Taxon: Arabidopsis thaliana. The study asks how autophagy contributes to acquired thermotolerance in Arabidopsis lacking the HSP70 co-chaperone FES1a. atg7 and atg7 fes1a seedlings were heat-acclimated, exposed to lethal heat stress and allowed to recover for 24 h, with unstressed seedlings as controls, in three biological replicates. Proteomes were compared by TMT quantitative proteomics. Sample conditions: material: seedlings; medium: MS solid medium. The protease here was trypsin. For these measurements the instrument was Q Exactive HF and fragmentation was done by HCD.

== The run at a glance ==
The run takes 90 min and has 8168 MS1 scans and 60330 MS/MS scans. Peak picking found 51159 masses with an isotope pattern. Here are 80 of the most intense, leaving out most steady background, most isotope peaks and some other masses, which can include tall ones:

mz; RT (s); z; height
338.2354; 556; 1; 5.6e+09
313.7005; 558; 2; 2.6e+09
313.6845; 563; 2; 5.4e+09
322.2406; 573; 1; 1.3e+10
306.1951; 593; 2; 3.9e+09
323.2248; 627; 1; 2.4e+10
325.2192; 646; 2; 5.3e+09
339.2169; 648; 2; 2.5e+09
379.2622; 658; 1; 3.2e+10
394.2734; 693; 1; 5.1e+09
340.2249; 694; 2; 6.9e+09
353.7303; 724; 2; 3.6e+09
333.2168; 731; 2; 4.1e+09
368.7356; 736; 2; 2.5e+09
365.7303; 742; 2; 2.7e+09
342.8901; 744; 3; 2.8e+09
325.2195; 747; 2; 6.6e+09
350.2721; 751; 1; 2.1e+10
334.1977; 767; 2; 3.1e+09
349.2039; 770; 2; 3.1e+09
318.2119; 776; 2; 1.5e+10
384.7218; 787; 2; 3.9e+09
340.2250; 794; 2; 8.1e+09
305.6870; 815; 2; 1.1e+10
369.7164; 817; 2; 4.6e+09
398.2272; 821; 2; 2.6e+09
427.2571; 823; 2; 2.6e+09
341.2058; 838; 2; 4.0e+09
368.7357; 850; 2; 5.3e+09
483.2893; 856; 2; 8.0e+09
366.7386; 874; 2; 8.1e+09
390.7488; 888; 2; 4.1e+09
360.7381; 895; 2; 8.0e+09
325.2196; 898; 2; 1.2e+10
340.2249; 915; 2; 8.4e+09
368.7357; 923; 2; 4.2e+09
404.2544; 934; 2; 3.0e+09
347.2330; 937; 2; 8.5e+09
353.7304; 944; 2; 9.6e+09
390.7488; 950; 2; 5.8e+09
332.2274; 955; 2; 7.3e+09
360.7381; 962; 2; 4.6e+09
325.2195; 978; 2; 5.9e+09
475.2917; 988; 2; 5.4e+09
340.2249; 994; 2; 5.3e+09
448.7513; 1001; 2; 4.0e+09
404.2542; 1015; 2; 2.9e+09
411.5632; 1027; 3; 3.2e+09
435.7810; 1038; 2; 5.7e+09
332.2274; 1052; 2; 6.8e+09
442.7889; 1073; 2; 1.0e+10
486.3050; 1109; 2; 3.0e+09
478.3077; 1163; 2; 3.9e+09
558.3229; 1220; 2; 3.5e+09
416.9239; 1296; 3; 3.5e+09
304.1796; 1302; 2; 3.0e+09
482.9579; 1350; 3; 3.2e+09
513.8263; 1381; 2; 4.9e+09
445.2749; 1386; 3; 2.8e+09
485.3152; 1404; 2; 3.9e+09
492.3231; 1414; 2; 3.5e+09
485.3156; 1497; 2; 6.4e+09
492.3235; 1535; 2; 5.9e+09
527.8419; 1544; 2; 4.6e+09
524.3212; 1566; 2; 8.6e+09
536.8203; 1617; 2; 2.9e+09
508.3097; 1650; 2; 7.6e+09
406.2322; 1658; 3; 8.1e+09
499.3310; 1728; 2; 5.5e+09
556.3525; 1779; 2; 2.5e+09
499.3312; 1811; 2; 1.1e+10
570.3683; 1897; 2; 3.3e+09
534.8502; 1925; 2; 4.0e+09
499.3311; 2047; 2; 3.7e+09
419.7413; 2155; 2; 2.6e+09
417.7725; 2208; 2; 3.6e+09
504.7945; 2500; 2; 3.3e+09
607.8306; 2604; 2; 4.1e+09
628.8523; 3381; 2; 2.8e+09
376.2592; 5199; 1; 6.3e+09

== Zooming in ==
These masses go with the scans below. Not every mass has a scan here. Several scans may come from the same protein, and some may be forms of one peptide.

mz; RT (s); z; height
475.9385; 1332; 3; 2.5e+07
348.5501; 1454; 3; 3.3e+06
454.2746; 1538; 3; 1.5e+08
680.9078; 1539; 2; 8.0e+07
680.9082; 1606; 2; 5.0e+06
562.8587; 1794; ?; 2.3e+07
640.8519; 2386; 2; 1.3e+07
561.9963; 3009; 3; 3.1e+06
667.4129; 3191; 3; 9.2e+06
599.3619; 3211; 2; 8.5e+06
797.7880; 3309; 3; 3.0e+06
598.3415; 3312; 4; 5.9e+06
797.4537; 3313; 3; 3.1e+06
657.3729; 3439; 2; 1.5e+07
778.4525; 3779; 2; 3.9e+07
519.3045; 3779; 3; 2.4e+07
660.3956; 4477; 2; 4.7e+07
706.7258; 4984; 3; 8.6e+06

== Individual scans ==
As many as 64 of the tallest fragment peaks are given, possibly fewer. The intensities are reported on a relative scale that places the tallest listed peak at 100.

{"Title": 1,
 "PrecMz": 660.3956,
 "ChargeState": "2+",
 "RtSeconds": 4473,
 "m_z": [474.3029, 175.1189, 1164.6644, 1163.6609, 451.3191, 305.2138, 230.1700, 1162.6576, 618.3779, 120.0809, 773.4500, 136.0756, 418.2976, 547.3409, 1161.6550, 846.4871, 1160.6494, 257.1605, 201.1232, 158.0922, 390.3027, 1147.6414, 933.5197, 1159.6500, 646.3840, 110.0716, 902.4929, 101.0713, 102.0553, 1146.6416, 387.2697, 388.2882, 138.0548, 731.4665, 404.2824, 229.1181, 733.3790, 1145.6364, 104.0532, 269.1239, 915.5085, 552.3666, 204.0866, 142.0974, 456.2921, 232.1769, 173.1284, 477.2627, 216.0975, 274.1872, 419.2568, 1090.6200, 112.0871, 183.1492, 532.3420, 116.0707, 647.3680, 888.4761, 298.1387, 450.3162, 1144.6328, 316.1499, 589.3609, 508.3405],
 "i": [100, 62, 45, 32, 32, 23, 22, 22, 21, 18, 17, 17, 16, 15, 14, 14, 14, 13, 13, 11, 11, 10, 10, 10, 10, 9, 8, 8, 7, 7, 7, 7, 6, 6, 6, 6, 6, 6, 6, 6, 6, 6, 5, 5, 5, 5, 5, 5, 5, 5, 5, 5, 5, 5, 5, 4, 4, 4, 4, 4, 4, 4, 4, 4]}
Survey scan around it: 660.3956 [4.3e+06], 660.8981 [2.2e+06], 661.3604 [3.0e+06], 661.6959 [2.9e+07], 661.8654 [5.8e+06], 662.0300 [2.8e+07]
Matched peaks: {"y1": 175.1189, "y2": 274.1872, "y3": 387.2697, "y4": 474.3029, "y7": 773.4500, "y8": 902.4929, "b1": 418.2976, "b2": 547.3409, "b3": 618.3779, "b4": 731.4665, "b5": 846.4871, "b6": 933.5197, "y1-17": 158.0922, "y2-17": 257.1605, "y4-18": 456.2921, "b6-18": 915.5085, "a1": 390.3027, "int. SL-28": 173.1284, "int. SL": 201.1232, "int. ID": 229.1181, "int. IDS-18": 298.1387, "int. IDS": 316.1499, "immonium E": 102.0553, "immonium R-17": 112.0871, "intact tag": 305.2138}
Sequence: (tmtpro)-IEAIDSLVR
How sure: confident
Protein: Uncharacterized protein At2g38710 (At2g38710, Q9ZVJ2)

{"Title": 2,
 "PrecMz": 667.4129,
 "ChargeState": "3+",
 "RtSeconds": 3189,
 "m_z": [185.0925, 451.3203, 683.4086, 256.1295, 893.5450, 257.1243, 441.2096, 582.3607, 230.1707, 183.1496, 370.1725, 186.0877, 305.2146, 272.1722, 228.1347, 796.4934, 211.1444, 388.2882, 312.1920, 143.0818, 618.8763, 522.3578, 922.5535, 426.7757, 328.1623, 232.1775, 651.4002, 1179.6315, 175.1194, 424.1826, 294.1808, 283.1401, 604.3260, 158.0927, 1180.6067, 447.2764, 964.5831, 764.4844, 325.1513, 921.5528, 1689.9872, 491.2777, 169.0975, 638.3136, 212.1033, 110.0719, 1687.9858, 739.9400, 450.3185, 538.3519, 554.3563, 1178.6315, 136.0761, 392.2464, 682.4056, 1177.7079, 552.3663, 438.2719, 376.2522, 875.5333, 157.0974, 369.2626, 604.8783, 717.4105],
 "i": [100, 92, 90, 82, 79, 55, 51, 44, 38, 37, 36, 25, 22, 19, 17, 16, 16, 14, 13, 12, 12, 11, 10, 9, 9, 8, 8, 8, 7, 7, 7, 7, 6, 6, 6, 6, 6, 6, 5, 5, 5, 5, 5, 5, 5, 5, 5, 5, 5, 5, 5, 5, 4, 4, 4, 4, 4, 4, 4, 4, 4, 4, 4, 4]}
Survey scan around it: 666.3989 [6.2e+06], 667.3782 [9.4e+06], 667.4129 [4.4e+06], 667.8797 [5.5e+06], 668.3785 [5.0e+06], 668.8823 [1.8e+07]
Matched peaks: {"y1": 451.3203, "y2": 522.3578, "y3": 651.4002, "y4": 764.4844, "b1^2+": 369.2626, "b4^2+": 554.3563, "b5^2+": 618.8763, "b7^2+": 739.9400, "intact tag": 305.2146}
Sequence: (tmtpro)-K(tmtpro)LQEEIEAK(tmtpro)
How sure: leaning
Not ruled out: (tmtpro)-K(tmtpro)RVEDELAK(tmtpro), doubtful
The evidence is split between these peptides.
Protein: Inactive protein RESTRICTED TEV MOVEMENT 2 (RTM2, D5K211), if the peptide is right

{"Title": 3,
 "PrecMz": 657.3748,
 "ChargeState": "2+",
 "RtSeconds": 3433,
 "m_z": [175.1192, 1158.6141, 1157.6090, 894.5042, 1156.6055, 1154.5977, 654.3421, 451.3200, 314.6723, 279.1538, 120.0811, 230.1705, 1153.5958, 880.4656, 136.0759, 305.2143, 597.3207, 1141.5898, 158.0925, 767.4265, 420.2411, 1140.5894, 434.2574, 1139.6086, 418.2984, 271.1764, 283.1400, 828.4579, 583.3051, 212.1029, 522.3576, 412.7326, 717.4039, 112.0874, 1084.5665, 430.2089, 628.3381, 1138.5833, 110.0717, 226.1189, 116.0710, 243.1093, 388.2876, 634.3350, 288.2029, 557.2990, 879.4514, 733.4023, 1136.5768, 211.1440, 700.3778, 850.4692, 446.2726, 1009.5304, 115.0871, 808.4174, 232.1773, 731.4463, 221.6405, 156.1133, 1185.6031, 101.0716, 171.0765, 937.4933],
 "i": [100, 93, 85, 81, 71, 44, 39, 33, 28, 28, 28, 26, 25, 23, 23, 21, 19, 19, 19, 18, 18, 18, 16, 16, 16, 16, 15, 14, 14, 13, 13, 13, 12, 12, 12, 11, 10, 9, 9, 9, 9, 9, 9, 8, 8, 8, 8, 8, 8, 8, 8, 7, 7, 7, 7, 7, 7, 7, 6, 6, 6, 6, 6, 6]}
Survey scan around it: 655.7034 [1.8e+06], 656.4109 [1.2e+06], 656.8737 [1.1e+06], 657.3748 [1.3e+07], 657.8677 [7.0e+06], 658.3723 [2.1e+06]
Matched peaks: {"y1": 175.1192, "y2": 288.2029, "y4": 446.2726, "y7": 731.4463, "y8": 894.5042, "b1": 420.2411, "b2": 583.3051, "b3": 654.3421, "b4": 767.4265, "y1-17": 158.0925, "y2-17": 271.1764, "b5-18": 850.4692, "b6-18": 937.4933, "immonium R-17": 112.0874, "immonium Y": 136.0759, "intact tag": 305.2143}
Sequence: (tmtpro)-DYALTSALR
How sure: confident
Protein: Uncharacterized protein At2g38710 (At2g38710, Q9ZVJ2)

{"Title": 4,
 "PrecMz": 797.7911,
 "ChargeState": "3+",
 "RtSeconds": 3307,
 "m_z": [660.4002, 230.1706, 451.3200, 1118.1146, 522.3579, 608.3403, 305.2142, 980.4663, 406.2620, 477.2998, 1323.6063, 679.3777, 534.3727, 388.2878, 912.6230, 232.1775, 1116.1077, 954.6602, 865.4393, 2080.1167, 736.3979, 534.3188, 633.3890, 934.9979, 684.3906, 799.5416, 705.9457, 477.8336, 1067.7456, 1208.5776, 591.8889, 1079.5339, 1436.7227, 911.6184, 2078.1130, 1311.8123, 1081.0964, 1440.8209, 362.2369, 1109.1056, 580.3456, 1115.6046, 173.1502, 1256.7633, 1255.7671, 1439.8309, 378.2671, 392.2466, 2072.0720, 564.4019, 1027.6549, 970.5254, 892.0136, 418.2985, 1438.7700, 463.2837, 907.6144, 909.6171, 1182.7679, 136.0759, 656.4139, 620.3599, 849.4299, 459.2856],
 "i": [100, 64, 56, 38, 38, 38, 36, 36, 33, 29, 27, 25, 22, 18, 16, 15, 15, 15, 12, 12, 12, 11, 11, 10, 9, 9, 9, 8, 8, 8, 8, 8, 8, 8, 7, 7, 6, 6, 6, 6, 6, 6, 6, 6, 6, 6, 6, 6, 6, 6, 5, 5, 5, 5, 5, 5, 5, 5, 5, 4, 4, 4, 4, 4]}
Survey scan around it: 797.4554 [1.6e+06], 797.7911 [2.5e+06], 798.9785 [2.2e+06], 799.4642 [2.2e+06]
Matched peaks: {"y1": 451.3200, "y2": 522.3579, "y3": 954.6602, "y3^2+": 477.8336, "y4": 1067.7456, "y4^2+": 534.3727, "y5": 1182.7679, "y5^2+": 591.8889, "y6": 1311.8123, "y6^2+": 656.4139, "y7^2+": 705.9457, "y11^2+": 892.0136, "b1": 406.2620, "b2": 477.2998, "b3": 608.3403, "b4": 679.3777, "b5": 736.3979, "b6": 865.4393, "b7": 980.4663, "b8": 1079.5339, "b9": 1208.5776, "b10": 1323.6063, "b12^2+": 934.9979, "b13^2+": 970.5254, "b2-18": 459.2856, "a1": 378.2671, "a3": 580.3456, "intact tag": 305.2142}
Sequence: (tmtpro)-TAMAGEDVEDIK(tmtpro)AK(tmtpro) isolated at M+1
How sure: confident
Protein: Heat shock 70 kDa protein 9, mitochondrial (HSP70-9, Q8GUM2)

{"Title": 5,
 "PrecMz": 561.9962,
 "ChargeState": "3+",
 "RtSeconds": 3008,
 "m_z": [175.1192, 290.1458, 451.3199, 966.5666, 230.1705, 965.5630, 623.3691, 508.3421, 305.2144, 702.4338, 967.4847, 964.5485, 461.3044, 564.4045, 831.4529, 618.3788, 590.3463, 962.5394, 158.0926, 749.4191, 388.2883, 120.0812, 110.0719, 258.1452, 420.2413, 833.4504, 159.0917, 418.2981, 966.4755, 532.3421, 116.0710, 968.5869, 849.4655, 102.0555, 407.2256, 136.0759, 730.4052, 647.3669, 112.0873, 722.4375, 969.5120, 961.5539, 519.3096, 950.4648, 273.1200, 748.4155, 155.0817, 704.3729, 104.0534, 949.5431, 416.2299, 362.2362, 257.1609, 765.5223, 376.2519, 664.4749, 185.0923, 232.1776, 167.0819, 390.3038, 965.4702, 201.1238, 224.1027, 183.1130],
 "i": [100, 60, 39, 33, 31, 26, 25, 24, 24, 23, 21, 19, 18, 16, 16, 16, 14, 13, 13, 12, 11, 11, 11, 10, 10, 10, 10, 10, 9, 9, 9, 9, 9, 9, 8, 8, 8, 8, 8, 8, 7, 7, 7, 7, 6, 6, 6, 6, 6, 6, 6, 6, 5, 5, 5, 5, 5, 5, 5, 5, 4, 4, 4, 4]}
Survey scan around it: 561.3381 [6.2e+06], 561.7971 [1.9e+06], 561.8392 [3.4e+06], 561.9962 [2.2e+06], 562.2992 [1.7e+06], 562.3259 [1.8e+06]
Matched peaks: {"y1": 451.3199, "y2": 508.3421, "y3": 623.3691, "y4": 722.4375, "y7^2+": 519.3096, "b1": 362.2362, "b2": 461.3044, "b3": 590.3463, "b4": 647.3669, "b5": 748.4155, "b6": 849.4655, "b7": 962.5394, "b5-18": 730.4052, "b6-18": 831.4529, "immonium E": 102.0555, "intact tag": 305.2144}
Sequence: (tmtpro)-GVEGTTLVDGK(tmtpro)
How sure: confident
Protein: Protein EXECUTER 1, chloroplastic (EX1, Q93YW0)

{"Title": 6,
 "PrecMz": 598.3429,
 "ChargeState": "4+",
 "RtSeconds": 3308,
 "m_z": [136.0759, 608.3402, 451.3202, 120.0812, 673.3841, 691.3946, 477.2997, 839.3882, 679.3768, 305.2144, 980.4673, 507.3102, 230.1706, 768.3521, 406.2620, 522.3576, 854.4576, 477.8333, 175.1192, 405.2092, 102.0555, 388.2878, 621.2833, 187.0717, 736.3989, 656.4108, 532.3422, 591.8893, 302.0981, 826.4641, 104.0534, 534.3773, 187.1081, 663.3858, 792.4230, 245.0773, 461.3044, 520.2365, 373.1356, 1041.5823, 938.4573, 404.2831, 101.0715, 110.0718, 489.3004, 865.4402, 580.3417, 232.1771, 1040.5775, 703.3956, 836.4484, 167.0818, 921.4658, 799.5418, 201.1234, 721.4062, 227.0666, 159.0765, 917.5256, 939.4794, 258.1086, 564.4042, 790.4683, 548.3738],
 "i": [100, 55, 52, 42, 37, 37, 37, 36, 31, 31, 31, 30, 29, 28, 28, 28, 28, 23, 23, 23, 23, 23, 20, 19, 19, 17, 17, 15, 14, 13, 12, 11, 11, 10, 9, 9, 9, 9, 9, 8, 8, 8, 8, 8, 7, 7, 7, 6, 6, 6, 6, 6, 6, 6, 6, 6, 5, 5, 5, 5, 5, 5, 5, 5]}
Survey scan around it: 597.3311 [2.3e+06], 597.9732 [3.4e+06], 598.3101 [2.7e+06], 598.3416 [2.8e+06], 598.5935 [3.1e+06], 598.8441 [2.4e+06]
Matched peaks: {"y1": 451.3202, "y2": 522.3576, "y3^2+": 477.8333, "y4^2+": 534.3773, "y5^2+": 591.8893, "y6^2+": 656.4108, "b1": 406.2620, "b2": 477.2997, "b3": 608.3402, "b4": 679.3768, "b5": 736.3989, "b6": 865.4402, "b7": 980.4673, "a3": 580.3417, "int. AGE": 258.1086, "int. GED": 302.0981, "int. AGED": 373.1356, "int. EDIK(tmtpro)": 790.4683, "immonium E": 102.0555, "immonium M": 104.0534, "intact tag": 305.2144}
Sequence: (tmtpro)-TAMAGEDVEDIK(tmtpro)AK(tmtpro)
How sure: confident
Protein: Heat shock 70 kDa protein 9, mitochondrial (HSP70-9, Q8GUM2)

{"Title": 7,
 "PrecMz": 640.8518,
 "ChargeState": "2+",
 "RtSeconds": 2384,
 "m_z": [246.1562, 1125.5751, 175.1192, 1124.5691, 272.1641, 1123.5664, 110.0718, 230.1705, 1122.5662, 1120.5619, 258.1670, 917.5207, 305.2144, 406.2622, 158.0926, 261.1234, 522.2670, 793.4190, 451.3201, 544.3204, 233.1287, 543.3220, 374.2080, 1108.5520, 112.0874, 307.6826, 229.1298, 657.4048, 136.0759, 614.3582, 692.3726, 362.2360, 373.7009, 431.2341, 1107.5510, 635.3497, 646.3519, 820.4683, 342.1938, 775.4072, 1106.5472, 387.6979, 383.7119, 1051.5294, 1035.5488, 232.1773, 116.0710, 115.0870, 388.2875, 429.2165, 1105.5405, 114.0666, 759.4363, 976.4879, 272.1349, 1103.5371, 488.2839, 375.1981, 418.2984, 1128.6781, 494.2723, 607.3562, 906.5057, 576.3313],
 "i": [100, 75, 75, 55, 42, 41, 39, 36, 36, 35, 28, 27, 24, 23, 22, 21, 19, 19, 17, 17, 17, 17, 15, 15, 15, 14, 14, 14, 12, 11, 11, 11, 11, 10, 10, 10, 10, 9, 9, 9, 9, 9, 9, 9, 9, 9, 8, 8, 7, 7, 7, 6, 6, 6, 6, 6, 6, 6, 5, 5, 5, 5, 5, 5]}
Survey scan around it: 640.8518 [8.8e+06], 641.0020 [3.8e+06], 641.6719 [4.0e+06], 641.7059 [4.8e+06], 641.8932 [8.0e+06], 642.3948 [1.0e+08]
Matched peaks: {"y1": 175.1192, "y2": 246.1562, "y3": 375.1981, "y4": 488.2839, "y6": 646.3519, "y7": 759.4363, "b1": 362.2360, "b2": 522.2670, "b3": 635.3497, "b4": 692.3726, "b5": 793.4190, "b6": 906.5057, "b7": 1035.5488, "y1-17": 158.0926, "y2-17": 229.1298, "b5-18": 775.4072, "a2": 494.2723, "a3": 607.3562, "immonium R-17": 112.0874, "intact tag": 305.2144}
Sequence: (tmtpro)-GC(cam)IGTLEAR
How sure: confident
Protein: Uncharacterized protein At2g38710 (At2g38710, Q9ZVJ2)
Further peaks fit a co-eluting peptide: (tmtpro)-THAC(cam)TEPYIIAANR, 3+, precursor 641.00. Ions: y4 431.2341, b2 543.3220, y5 544.3204, b3 614.3582, y6 657.4048, y7 820.4683, y8 917.5207

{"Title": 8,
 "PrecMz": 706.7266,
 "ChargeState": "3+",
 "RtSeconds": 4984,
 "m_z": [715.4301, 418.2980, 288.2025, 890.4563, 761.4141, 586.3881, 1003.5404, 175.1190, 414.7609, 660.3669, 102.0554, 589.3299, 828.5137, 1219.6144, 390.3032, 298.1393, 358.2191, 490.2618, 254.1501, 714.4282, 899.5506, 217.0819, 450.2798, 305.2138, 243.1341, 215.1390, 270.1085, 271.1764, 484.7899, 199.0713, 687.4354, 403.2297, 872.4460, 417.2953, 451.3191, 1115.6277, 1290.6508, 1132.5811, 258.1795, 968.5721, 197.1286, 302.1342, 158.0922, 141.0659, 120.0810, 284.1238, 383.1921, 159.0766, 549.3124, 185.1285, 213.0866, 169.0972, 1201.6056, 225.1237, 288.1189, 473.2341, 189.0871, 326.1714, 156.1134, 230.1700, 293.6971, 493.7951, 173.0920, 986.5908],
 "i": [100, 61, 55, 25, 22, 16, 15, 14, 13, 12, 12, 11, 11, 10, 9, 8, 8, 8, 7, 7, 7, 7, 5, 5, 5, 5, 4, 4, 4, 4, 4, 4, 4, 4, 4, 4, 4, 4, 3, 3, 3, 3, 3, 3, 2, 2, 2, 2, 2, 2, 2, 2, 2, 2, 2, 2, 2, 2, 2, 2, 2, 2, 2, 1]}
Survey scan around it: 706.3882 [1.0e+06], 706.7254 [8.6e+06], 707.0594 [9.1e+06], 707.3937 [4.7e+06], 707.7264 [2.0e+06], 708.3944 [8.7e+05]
Matched peaks: {"y1": 175.1190, "y2": 288.2025, "y3": 403.2297, "y4": 490.2618, "y5": 589.3299, "y6": 660.3669, "y7": 761.4141, "y8": 890.4563, "y9": 1003.5404, "y10": 1132.5811, "y11": 1219.6144, "y12": 1290.6508, "b1": 418.2980, "b3": 586.3881, "b4": 715.4301, "b5": 828.5137, "b6": 899.5506, "b7": 986.5908, "b8": 1115.6277, "y1-17": 158.0922, "y2-17": 271.1764, "y4-17": 473.2341, "y8-18": 872.4460, "y11-18": 1201.6056, "b7-18": 968.5721, "a1": 390.3032, "a4": 687.4354, "int. AS-18": 141.0659, "int. AS": 159.0766, "int. PA": 169.0972, "int. TA": 173.0920, "int. IA": 185.1285, "int. SE-28": 189.0871, "int. SE-18": 199.0713, "int. EI-28": 215.1390, "int. SE": 217.0819, "int. EI-18": 225.1237, "int. EI": 243.1341, "int. ASE-18": 270.1085, "int. ETA-18": 284.1238, "int. ASE": 288.1189, "int. PAE": 298.1393, "int. ETA": 302.1342, "immonium E": 102.0554, "intact tag": 305.2138}
Sequence: (tmtpro)-IPAEIASEIETAVSDLR
How sure: confident
Protein: Heat shock 70 kDa protein 9, mitochondrial (HSP70-9, Q8GUM2)

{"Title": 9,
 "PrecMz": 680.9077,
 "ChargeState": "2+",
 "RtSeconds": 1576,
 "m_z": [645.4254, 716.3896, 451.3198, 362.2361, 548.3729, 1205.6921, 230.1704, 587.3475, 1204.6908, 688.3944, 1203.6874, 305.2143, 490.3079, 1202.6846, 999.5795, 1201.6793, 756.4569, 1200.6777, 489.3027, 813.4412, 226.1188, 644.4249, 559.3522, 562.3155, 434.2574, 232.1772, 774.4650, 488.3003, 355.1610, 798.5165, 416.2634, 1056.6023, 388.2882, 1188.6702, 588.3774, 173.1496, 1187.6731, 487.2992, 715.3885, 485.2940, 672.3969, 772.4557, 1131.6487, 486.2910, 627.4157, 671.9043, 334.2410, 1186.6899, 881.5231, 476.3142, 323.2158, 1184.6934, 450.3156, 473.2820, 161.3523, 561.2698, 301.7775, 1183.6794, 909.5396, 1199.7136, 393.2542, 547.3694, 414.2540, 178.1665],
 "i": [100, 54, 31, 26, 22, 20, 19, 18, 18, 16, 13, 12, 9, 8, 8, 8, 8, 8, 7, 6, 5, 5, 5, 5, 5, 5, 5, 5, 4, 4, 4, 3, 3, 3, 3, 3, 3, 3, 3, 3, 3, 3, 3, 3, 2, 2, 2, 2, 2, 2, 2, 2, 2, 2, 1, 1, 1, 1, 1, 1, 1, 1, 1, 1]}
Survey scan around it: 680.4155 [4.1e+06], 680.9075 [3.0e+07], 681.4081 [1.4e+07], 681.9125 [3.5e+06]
Matched peaks: {"y1": 451.3198, "y2": 548.3729, "y3": 645.4254, "y4": 774.4650, "y6": 999.5795, "b1": 362.2361, "b3": 587.3475, "b4": 716.3896, "b5": 813.4412, "y3-18": 627.4157, "y4-18": 756.4569, "a1": 334.2410, "a3": 559.3522, "a4": 688.3944, "parent-18^2+": 671.9043, "parent-17^2+": 672.3969, "int. PQ": 226.1188, "int. PQE": 355.1610, "intact tag": 305.2143}
Sequence: (tmtpro)-GPQEPPK(tmtpro)
How sure: confident
Protein: Photosystem I reaction center subunit VI-1, chloroplastic (PSAH1, Q9SUI7) (or a close relative)

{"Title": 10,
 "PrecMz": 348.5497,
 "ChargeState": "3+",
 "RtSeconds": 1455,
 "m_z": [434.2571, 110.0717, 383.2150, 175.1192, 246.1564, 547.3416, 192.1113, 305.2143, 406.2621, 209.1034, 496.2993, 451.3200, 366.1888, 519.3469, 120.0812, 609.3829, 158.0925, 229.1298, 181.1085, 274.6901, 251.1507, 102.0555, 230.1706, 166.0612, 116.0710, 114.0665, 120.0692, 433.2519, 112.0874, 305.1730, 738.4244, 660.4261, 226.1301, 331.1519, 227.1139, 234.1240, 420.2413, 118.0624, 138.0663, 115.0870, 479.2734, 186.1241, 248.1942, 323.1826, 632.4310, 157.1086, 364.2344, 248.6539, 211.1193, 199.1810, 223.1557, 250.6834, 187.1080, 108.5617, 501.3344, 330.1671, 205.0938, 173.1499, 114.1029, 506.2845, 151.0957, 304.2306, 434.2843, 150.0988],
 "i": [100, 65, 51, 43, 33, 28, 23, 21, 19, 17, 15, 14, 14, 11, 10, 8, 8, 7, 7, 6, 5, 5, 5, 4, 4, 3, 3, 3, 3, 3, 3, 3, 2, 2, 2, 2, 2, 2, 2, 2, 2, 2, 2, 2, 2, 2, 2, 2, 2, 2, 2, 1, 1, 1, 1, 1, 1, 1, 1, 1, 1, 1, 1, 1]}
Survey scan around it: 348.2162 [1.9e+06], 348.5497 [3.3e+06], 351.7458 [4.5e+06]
Matched peaks: nothing assigned
Sequence: not identified

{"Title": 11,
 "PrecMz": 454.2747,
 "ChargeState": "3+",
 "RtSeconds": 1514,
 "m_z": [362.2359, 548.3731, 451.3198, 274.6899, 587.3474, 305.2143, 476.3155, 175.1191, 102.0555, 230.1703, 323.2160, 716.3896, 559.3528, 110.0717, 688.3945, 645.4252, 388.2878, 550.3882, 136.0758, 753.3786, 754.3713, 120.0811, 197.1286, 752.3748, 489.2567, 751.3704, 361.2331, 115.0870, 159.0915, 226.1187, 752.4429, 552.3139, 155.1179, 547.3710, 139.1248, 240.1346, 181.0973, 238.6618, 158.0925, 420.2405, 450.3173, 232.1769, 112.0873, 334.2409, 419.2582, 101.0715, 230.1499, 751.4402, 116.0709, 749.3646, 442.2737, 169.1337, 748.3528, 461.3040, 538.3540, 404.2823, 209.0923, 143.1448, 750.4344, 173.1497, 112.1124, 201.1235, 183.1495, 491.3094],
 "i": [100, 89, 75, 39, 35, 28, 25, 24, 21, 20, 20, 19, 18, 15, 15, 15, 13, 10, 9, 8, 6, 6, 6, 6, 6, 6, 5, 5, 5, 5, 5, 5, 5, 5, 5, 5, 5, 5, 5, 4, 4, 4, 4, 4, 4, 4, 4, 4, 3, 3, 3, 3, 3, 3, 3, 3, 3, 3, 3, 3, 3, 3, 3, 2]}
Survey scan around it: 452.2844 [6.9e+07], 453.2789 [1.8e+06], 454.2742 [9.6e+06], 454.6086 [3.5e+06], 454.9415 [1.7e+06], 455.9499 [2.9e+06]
Same neutral mass as scan 9, in a different charge state. The peaks in common include scan 9's b1, b3, b4, y1, y2 and y3.
Matched peaks: {"y1": 451.3198, "y2": 548.3731, "y2^2+": 274.6899, "y3": 645.4252, "y3^2+": 323.2160, "b1": 362.2359, "b3": 587.3474, "b4": 716.3896, "a1": 334.2409, "a3": 559.3528, "a4": 688.3945, "int. PQ": 226.1187, "immonium Q": 101.0715, "immonium E": 102.0555, "intact tag": 305.2143}
Sequence: (tmtpro)-GPQEPPK(tmtpro)
How sure: fairly confident
Protein: Photosystem I reaction center subunit VI-1, chloroplastic (PSAH1, Q9SUI7) (or a close relative)

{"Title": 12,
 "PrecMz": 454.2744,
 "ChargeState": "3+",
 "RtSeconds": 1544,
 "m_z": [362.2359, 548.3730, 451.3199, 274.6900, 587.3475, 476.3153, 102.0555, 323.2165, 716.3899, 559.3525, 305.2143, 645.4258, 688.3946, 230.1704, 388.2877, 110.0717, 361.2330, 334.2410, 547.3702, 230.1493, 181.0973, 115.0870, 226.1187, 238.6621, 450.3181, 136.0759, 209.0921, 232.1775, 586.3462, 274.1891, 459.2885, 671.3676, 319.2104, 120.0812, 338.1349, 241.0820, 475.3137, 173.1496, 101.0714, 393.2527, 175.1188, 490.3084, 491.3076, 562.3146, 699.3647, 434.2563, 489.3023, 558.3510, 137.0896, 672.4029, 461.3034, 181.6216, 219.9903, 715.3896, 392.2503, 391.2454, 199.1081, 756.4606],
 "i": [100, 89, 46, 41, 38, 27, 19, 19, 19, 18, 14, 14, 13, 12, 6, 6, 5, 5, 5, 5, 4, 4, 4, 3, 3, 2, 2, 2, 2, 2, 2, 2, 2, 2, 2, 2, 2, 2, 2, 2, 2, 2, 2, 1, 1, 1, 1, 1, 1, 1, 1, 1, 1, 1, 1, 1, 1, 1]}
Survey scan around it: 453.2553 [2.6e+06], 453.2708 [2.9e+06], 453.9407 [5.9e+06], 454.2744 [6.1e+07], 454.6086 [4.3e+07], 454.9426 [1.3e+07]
Same neutral mass as scan 9, in a different charge state. The peaks in common include that scan's b1, b3, b4, y1, y2 and y3.
Matched peaks: {"y1": 451.3199, "y2": 548.3730, "y2^2+": 274.6900, "y3": 645.4258, "y3^2+": 323.2165, "b1": 362.2359, "b2": 459.2885, "b3": 587.3475, "b4": 716.3899, "y4-18": 756.4606, "b4-17": 699.3647, "a1": 334.2410, "a3": 559.3525, "a4": 688.3946, "int. PQ": 226.1187, "immonium Q": 101.0714, "immonium E": 102.0555, "intact tag": 305.2143}
Sequence: (tmtpro)-GPQEPPK(tmtpro)
How sure: confident
Protein: Photosystem I reaction center subunit VI-1, chloroplastic (PSAH1, Q9SUI7) (or a close relative)

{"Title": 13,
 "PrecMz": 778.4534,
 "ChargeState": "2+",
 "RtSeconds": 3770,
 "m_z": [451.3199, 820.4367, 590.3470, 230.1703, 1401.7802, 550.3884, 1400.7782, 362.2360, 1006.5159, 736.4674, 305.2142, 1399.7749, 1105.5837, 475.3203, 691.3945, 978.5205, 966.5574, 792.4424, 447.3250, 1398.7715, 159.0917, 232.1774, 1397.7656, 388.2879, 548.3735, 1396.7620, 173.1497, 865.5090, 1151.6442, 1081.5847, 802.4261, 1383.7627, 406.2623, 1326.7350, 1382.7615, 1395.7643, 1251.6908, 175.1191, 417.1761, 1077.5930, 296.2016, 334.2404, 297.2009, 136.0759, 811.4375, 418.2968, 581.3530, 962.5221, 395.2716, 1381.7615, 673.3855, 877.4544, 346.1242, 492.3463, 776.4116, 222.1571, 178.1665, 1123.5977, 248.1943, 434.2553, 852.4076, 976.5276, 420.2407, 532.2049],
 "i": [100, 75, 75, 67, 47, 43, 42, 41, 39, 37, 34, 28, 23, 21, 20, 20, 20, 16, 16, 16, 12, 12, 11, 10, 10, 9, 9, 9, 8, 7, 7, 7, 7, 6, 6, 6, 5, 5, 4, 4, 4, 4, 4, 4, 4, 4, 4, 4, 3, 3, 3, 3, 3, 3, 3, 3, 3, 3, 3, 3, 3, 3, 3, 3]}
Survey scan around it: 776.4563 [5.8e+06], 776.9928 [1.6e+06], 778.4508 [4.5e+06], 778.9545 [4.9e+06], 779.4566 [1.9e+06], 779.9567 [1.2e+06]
Matched peaks: {"y1": 451.3199, "y2": 550.3884, "y3": 736.4674, "y4": 865.5090, "y5": 966.5574, "y6": 1081.5847, "b1": 362.2360, "b2": 475.3203, "b3": 590.3470, "b4": 691.3945, "b5": 820.4367, "b6": 1006.5159, "b7": 1105.5837, "b4-18": 673.3855, "b5-18": 802.4261, "a1": 334.2404, "a2": 447.3250, "a5": 792.4424, "a6": 978.5205, "a7": 1077.5930, "int. DTE": 346.1242, "int. TEW": 417.1761, "int. DTEW": 532.2049, "immonium W": 159.0917, "intact tag": 305.2142}
Sequence: (tmtpro)-GIDTEWVK(tmtpro)
How sure: confident
Protein: Thylakoid lumenal 16.5 kDa protein, chloroplastic (At4g02530, O22773)

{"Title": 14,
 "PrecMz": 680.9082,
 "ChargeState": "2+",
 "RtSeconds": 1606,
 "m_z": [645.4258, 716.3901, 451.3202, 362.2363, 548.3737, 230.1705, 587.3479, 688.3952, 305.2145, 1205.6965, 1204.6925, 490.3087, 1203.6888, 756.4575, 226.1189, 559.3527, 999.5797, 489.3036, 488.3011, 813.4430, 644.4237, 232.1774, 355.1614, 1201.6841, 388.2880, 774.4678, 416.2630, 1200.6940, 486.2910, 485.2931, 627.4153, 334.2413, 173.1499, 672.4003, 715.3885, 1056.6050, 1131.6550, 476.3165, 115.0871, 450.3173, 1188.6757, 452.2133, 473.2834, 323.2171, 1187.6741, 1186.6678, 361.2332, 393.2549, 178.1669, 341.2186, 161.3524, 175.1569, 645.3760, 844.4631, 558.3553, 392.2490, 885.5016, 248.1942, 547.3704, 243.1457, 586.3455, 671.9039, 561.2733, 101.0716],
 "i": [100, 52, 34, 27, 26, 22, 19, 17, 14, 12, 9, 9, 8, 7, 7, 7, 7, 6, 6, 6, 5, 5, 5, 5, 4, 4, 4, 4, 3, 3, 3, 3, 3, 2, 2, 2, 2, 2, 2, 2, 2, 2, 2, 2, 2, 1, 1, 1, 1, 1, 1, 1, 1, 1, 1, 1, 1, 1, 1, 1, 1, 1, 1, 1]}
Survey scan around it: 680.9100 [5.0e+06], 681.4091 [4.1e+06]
The same neutral mass as scan 11, in a different charge state, but 2 min later. Recurring here: that scan's b1, b3, b4, y1, y2 and y3.
Matched peaks: {"y1": 451.3202, "y2": 548.3737, "y3": 645.4258, "y4": 774.4678, "y6": 999.5797, "b1": 362.2363, "b3": 587.3479, "b4": 716.3901, "b5": 813.4430, "y3-18": 627.4153, "y4-18": 756.4575, "y5-17": 885.5016, "a1": 334.2413, "a3": 559.3527, "a4": 688.3952, "parent-18^2+": 671.9039, "parent-17^2+": 672.4003, "int. PQ": 226.1189, "int. PQE": 355.1614, "int. PQEP": 452.2133, "immonium Q": 101.0716, "intact tag": 305.2145}
Sequence: (tmtpro)-GPQEPPK(tmtpro)
How sure: confident
Protein: Photosystem I reaction center subunit VI-1, chloroplastic (PSAH1, Q9SUI7) (or a close relative)

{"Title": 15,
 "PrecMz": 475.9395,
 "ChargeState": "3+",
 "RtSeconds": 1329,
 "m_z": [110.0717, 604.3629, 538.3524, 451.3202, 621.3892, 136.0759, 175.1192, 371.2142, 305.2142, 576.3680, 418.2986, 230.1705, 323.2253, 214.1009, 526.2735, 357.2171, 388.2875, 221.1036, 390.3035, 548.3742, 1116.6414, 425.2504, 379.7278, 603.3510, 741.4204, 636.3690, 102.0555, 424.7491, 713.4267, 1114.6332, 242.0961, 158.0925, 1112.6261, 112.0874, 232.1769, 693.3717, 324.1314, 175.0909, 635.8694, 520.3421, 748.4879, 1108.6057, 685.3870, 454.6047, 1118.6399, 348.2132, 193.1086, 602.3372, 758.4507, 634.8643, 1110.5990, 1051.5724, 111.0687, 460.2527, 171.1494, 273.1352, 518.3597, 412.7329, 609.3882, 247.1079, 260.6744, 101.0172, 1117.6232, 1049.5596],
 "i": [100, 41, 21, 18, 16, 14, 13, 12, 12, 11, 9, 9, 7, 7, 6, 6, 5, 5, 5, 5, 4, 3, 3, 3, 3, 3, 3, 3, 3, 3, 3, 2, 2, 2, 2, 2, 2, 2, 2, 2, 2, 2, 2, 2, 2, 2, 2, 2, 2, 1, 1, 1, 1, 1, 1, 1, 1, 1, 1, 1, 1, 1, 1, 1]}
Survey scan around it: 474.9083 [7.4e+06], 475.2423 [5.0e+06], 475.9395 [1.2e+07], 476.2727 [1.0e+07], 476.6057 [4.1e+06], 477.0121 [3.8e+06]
Matched peaks: {"y1": 451.3202, "y2": 538.3524, "y3": 685.3870, "b1": 418.2986, "b3": 604.3629, "b4": 741.4204, "b4^2+": 371.2142, "y2-18": 520.3421, "y2-18^2+": 260.6744, "y3-64": 621.3892, "y4-64": 758.4507, "a1": 390.3035, "a3": 576.3680, "a4": 713.4267, "parent-64^3+": 454.6047, "int. GEH": 324.1314, "immonium E": 102.0555, "immonium H": 110.0717, "intact tag": 305.2142}
Sequence: (tmtpro)-IGEHM(ox)SK(tmtpro)
How sure: fairly confident
Protein: Heat shock 70 kDa protein 9, mitochondrial (HSP70-9, Q8GUM2)

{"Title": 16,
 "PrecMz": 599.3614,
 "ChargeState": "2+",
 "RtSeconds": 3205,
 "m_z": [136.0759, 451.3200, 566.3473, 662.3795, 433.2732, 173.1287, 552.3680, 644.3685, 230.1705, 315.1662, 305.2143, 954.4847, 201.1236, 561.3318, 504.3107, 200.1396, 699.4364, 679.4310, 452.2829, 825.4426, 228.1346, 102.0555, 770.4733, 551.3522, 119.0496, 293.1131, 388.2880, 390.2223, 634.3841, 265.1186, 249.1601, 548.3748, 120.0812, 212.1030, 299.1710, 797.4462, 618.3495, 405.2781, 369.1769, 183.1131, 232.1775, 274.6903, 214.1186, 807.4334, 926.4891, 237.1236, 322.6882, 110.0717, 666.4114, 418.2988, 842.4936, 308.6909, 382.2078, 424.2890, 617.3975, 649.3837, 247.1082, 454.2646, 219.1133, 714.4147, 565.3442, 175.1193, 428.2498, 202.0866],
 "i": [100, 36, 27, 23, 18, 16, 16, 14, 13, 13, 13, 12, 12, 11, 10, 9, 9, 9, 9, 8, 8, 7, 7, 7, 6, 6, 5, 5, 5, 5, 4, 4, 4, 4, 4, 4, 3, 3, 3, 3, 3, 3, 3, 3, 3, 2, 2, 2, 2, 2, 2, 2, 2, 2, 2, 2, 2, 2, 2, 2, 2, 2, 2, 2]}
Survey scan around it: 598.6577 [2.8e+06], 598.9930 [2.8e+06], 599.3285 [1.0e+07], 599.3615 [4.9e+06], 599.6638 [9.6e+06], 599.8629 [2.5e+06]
Matched peaks: {"y1": 451.3200, "y2": 552.3680, "y3": 699.4364, "y4": 770.4733, "b2": 201.1236, "b3": 315.1662, "b4": 428.2498, "y5-18^2+": 433.2732, "b2-18": 183.1131, "a2": 173.1287, "int. NLA": 299.1710, "immonium F": 120.0812, "intact tag": 305.2143}
Sequence: TVNLAFTK(tmtpro)
How sure: confident
Protein: Thylakoid lumenal 16.5 kDa protein, chloroplastic (At4g02530, O22773)

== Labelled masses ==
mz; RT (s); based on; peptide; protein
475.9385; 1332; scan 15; (tmtpro)-IGEHM(ox)SK(tmtpro); HSP70-9
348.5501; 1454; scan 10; unknown; -
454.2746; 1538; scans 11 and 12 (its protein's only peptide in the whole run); (tmtpro)-GPQEPPK(tmtpro); PSAH1 (or a close relative) (rests on one peptide)
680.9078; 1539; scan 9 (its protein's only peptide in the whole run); (tmtpro)-GPQEPPK(tmtpro); PSAH1 (or a close relative) (rests on one peptide)
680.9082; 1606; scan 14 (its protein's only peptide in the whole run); (tmtpro)-GPQEPPK(tmtpro); PSAH1 (or a close relative) (rests on one peptide)
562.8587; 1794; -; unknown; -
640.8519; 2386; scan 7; (tmtpro)-GC(cam)IGTLEAR; At2g38710
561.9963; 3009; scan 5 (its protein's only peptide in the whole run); (tmtpro)-GVEGTTLVDGK(tmtpro); EX1 (rests on one peptide)
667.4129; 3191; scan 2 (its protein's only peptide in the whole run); (tmtpro)-K(tmtpro)LQEEIEAK(tmtpro) (uncertain); RTM2, if the peptide is right (rests on one peptide)
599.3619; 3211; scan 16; TVNLAFTK(tmtpro); At4g02530
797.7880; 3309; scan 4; (tmtpro)-TAMAGEDVEDIK(tmtpro)AK(tmtpro) isolated at M+1; HSP70-9
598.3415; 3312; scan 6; (tmtpro)-TAMAGEDVEDIK(tmtpro)AK(tmtpro); HSP70-9
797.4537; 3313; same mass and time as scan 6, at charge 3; (tmtpro)-TAMAGEDVEDIK(tmtpro)AK(tmtpro); HSP70-9
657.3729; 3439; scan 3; (tmtpro)-DYALTSALR; At2g38710
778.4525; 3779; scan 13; (tmtpro)-GIDTEWVK(tmtpro); At4g02530
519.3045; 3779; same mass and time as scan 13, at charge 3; (tmtpro)-GIDTEWVK(tmtpro); At4g02530
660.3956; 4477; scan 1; (tmtpro)-IEAIDSLVR; At2g38710
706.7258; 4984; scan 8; (tmtpro)-IPAEIASEIETAVSDLR; HSP70-9

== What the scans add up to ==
- Scans 1, 3 and 7: 3 peptides of Uncharacterized protein At2g38710 (At2g38710, Q9ZVJ2). These scans cover residues 54-62, 70-78 and 149-157 of its 214 residues.
- Scans 4, 6, 8 and 15: 3 peptides of Heat shock 70 kDa protein 9, mitochondrial (HSP70-9, Q8GUM2). These scans cover residues 601-631 and 642-648 of its 682 residues.
- Scans 13 and 16: 2 peptides of Thylakoid lumenal 16.5 kDa protein, chloroplastic (At4g02530, O22773). These scans cover residues 141-156 of its 216 residues.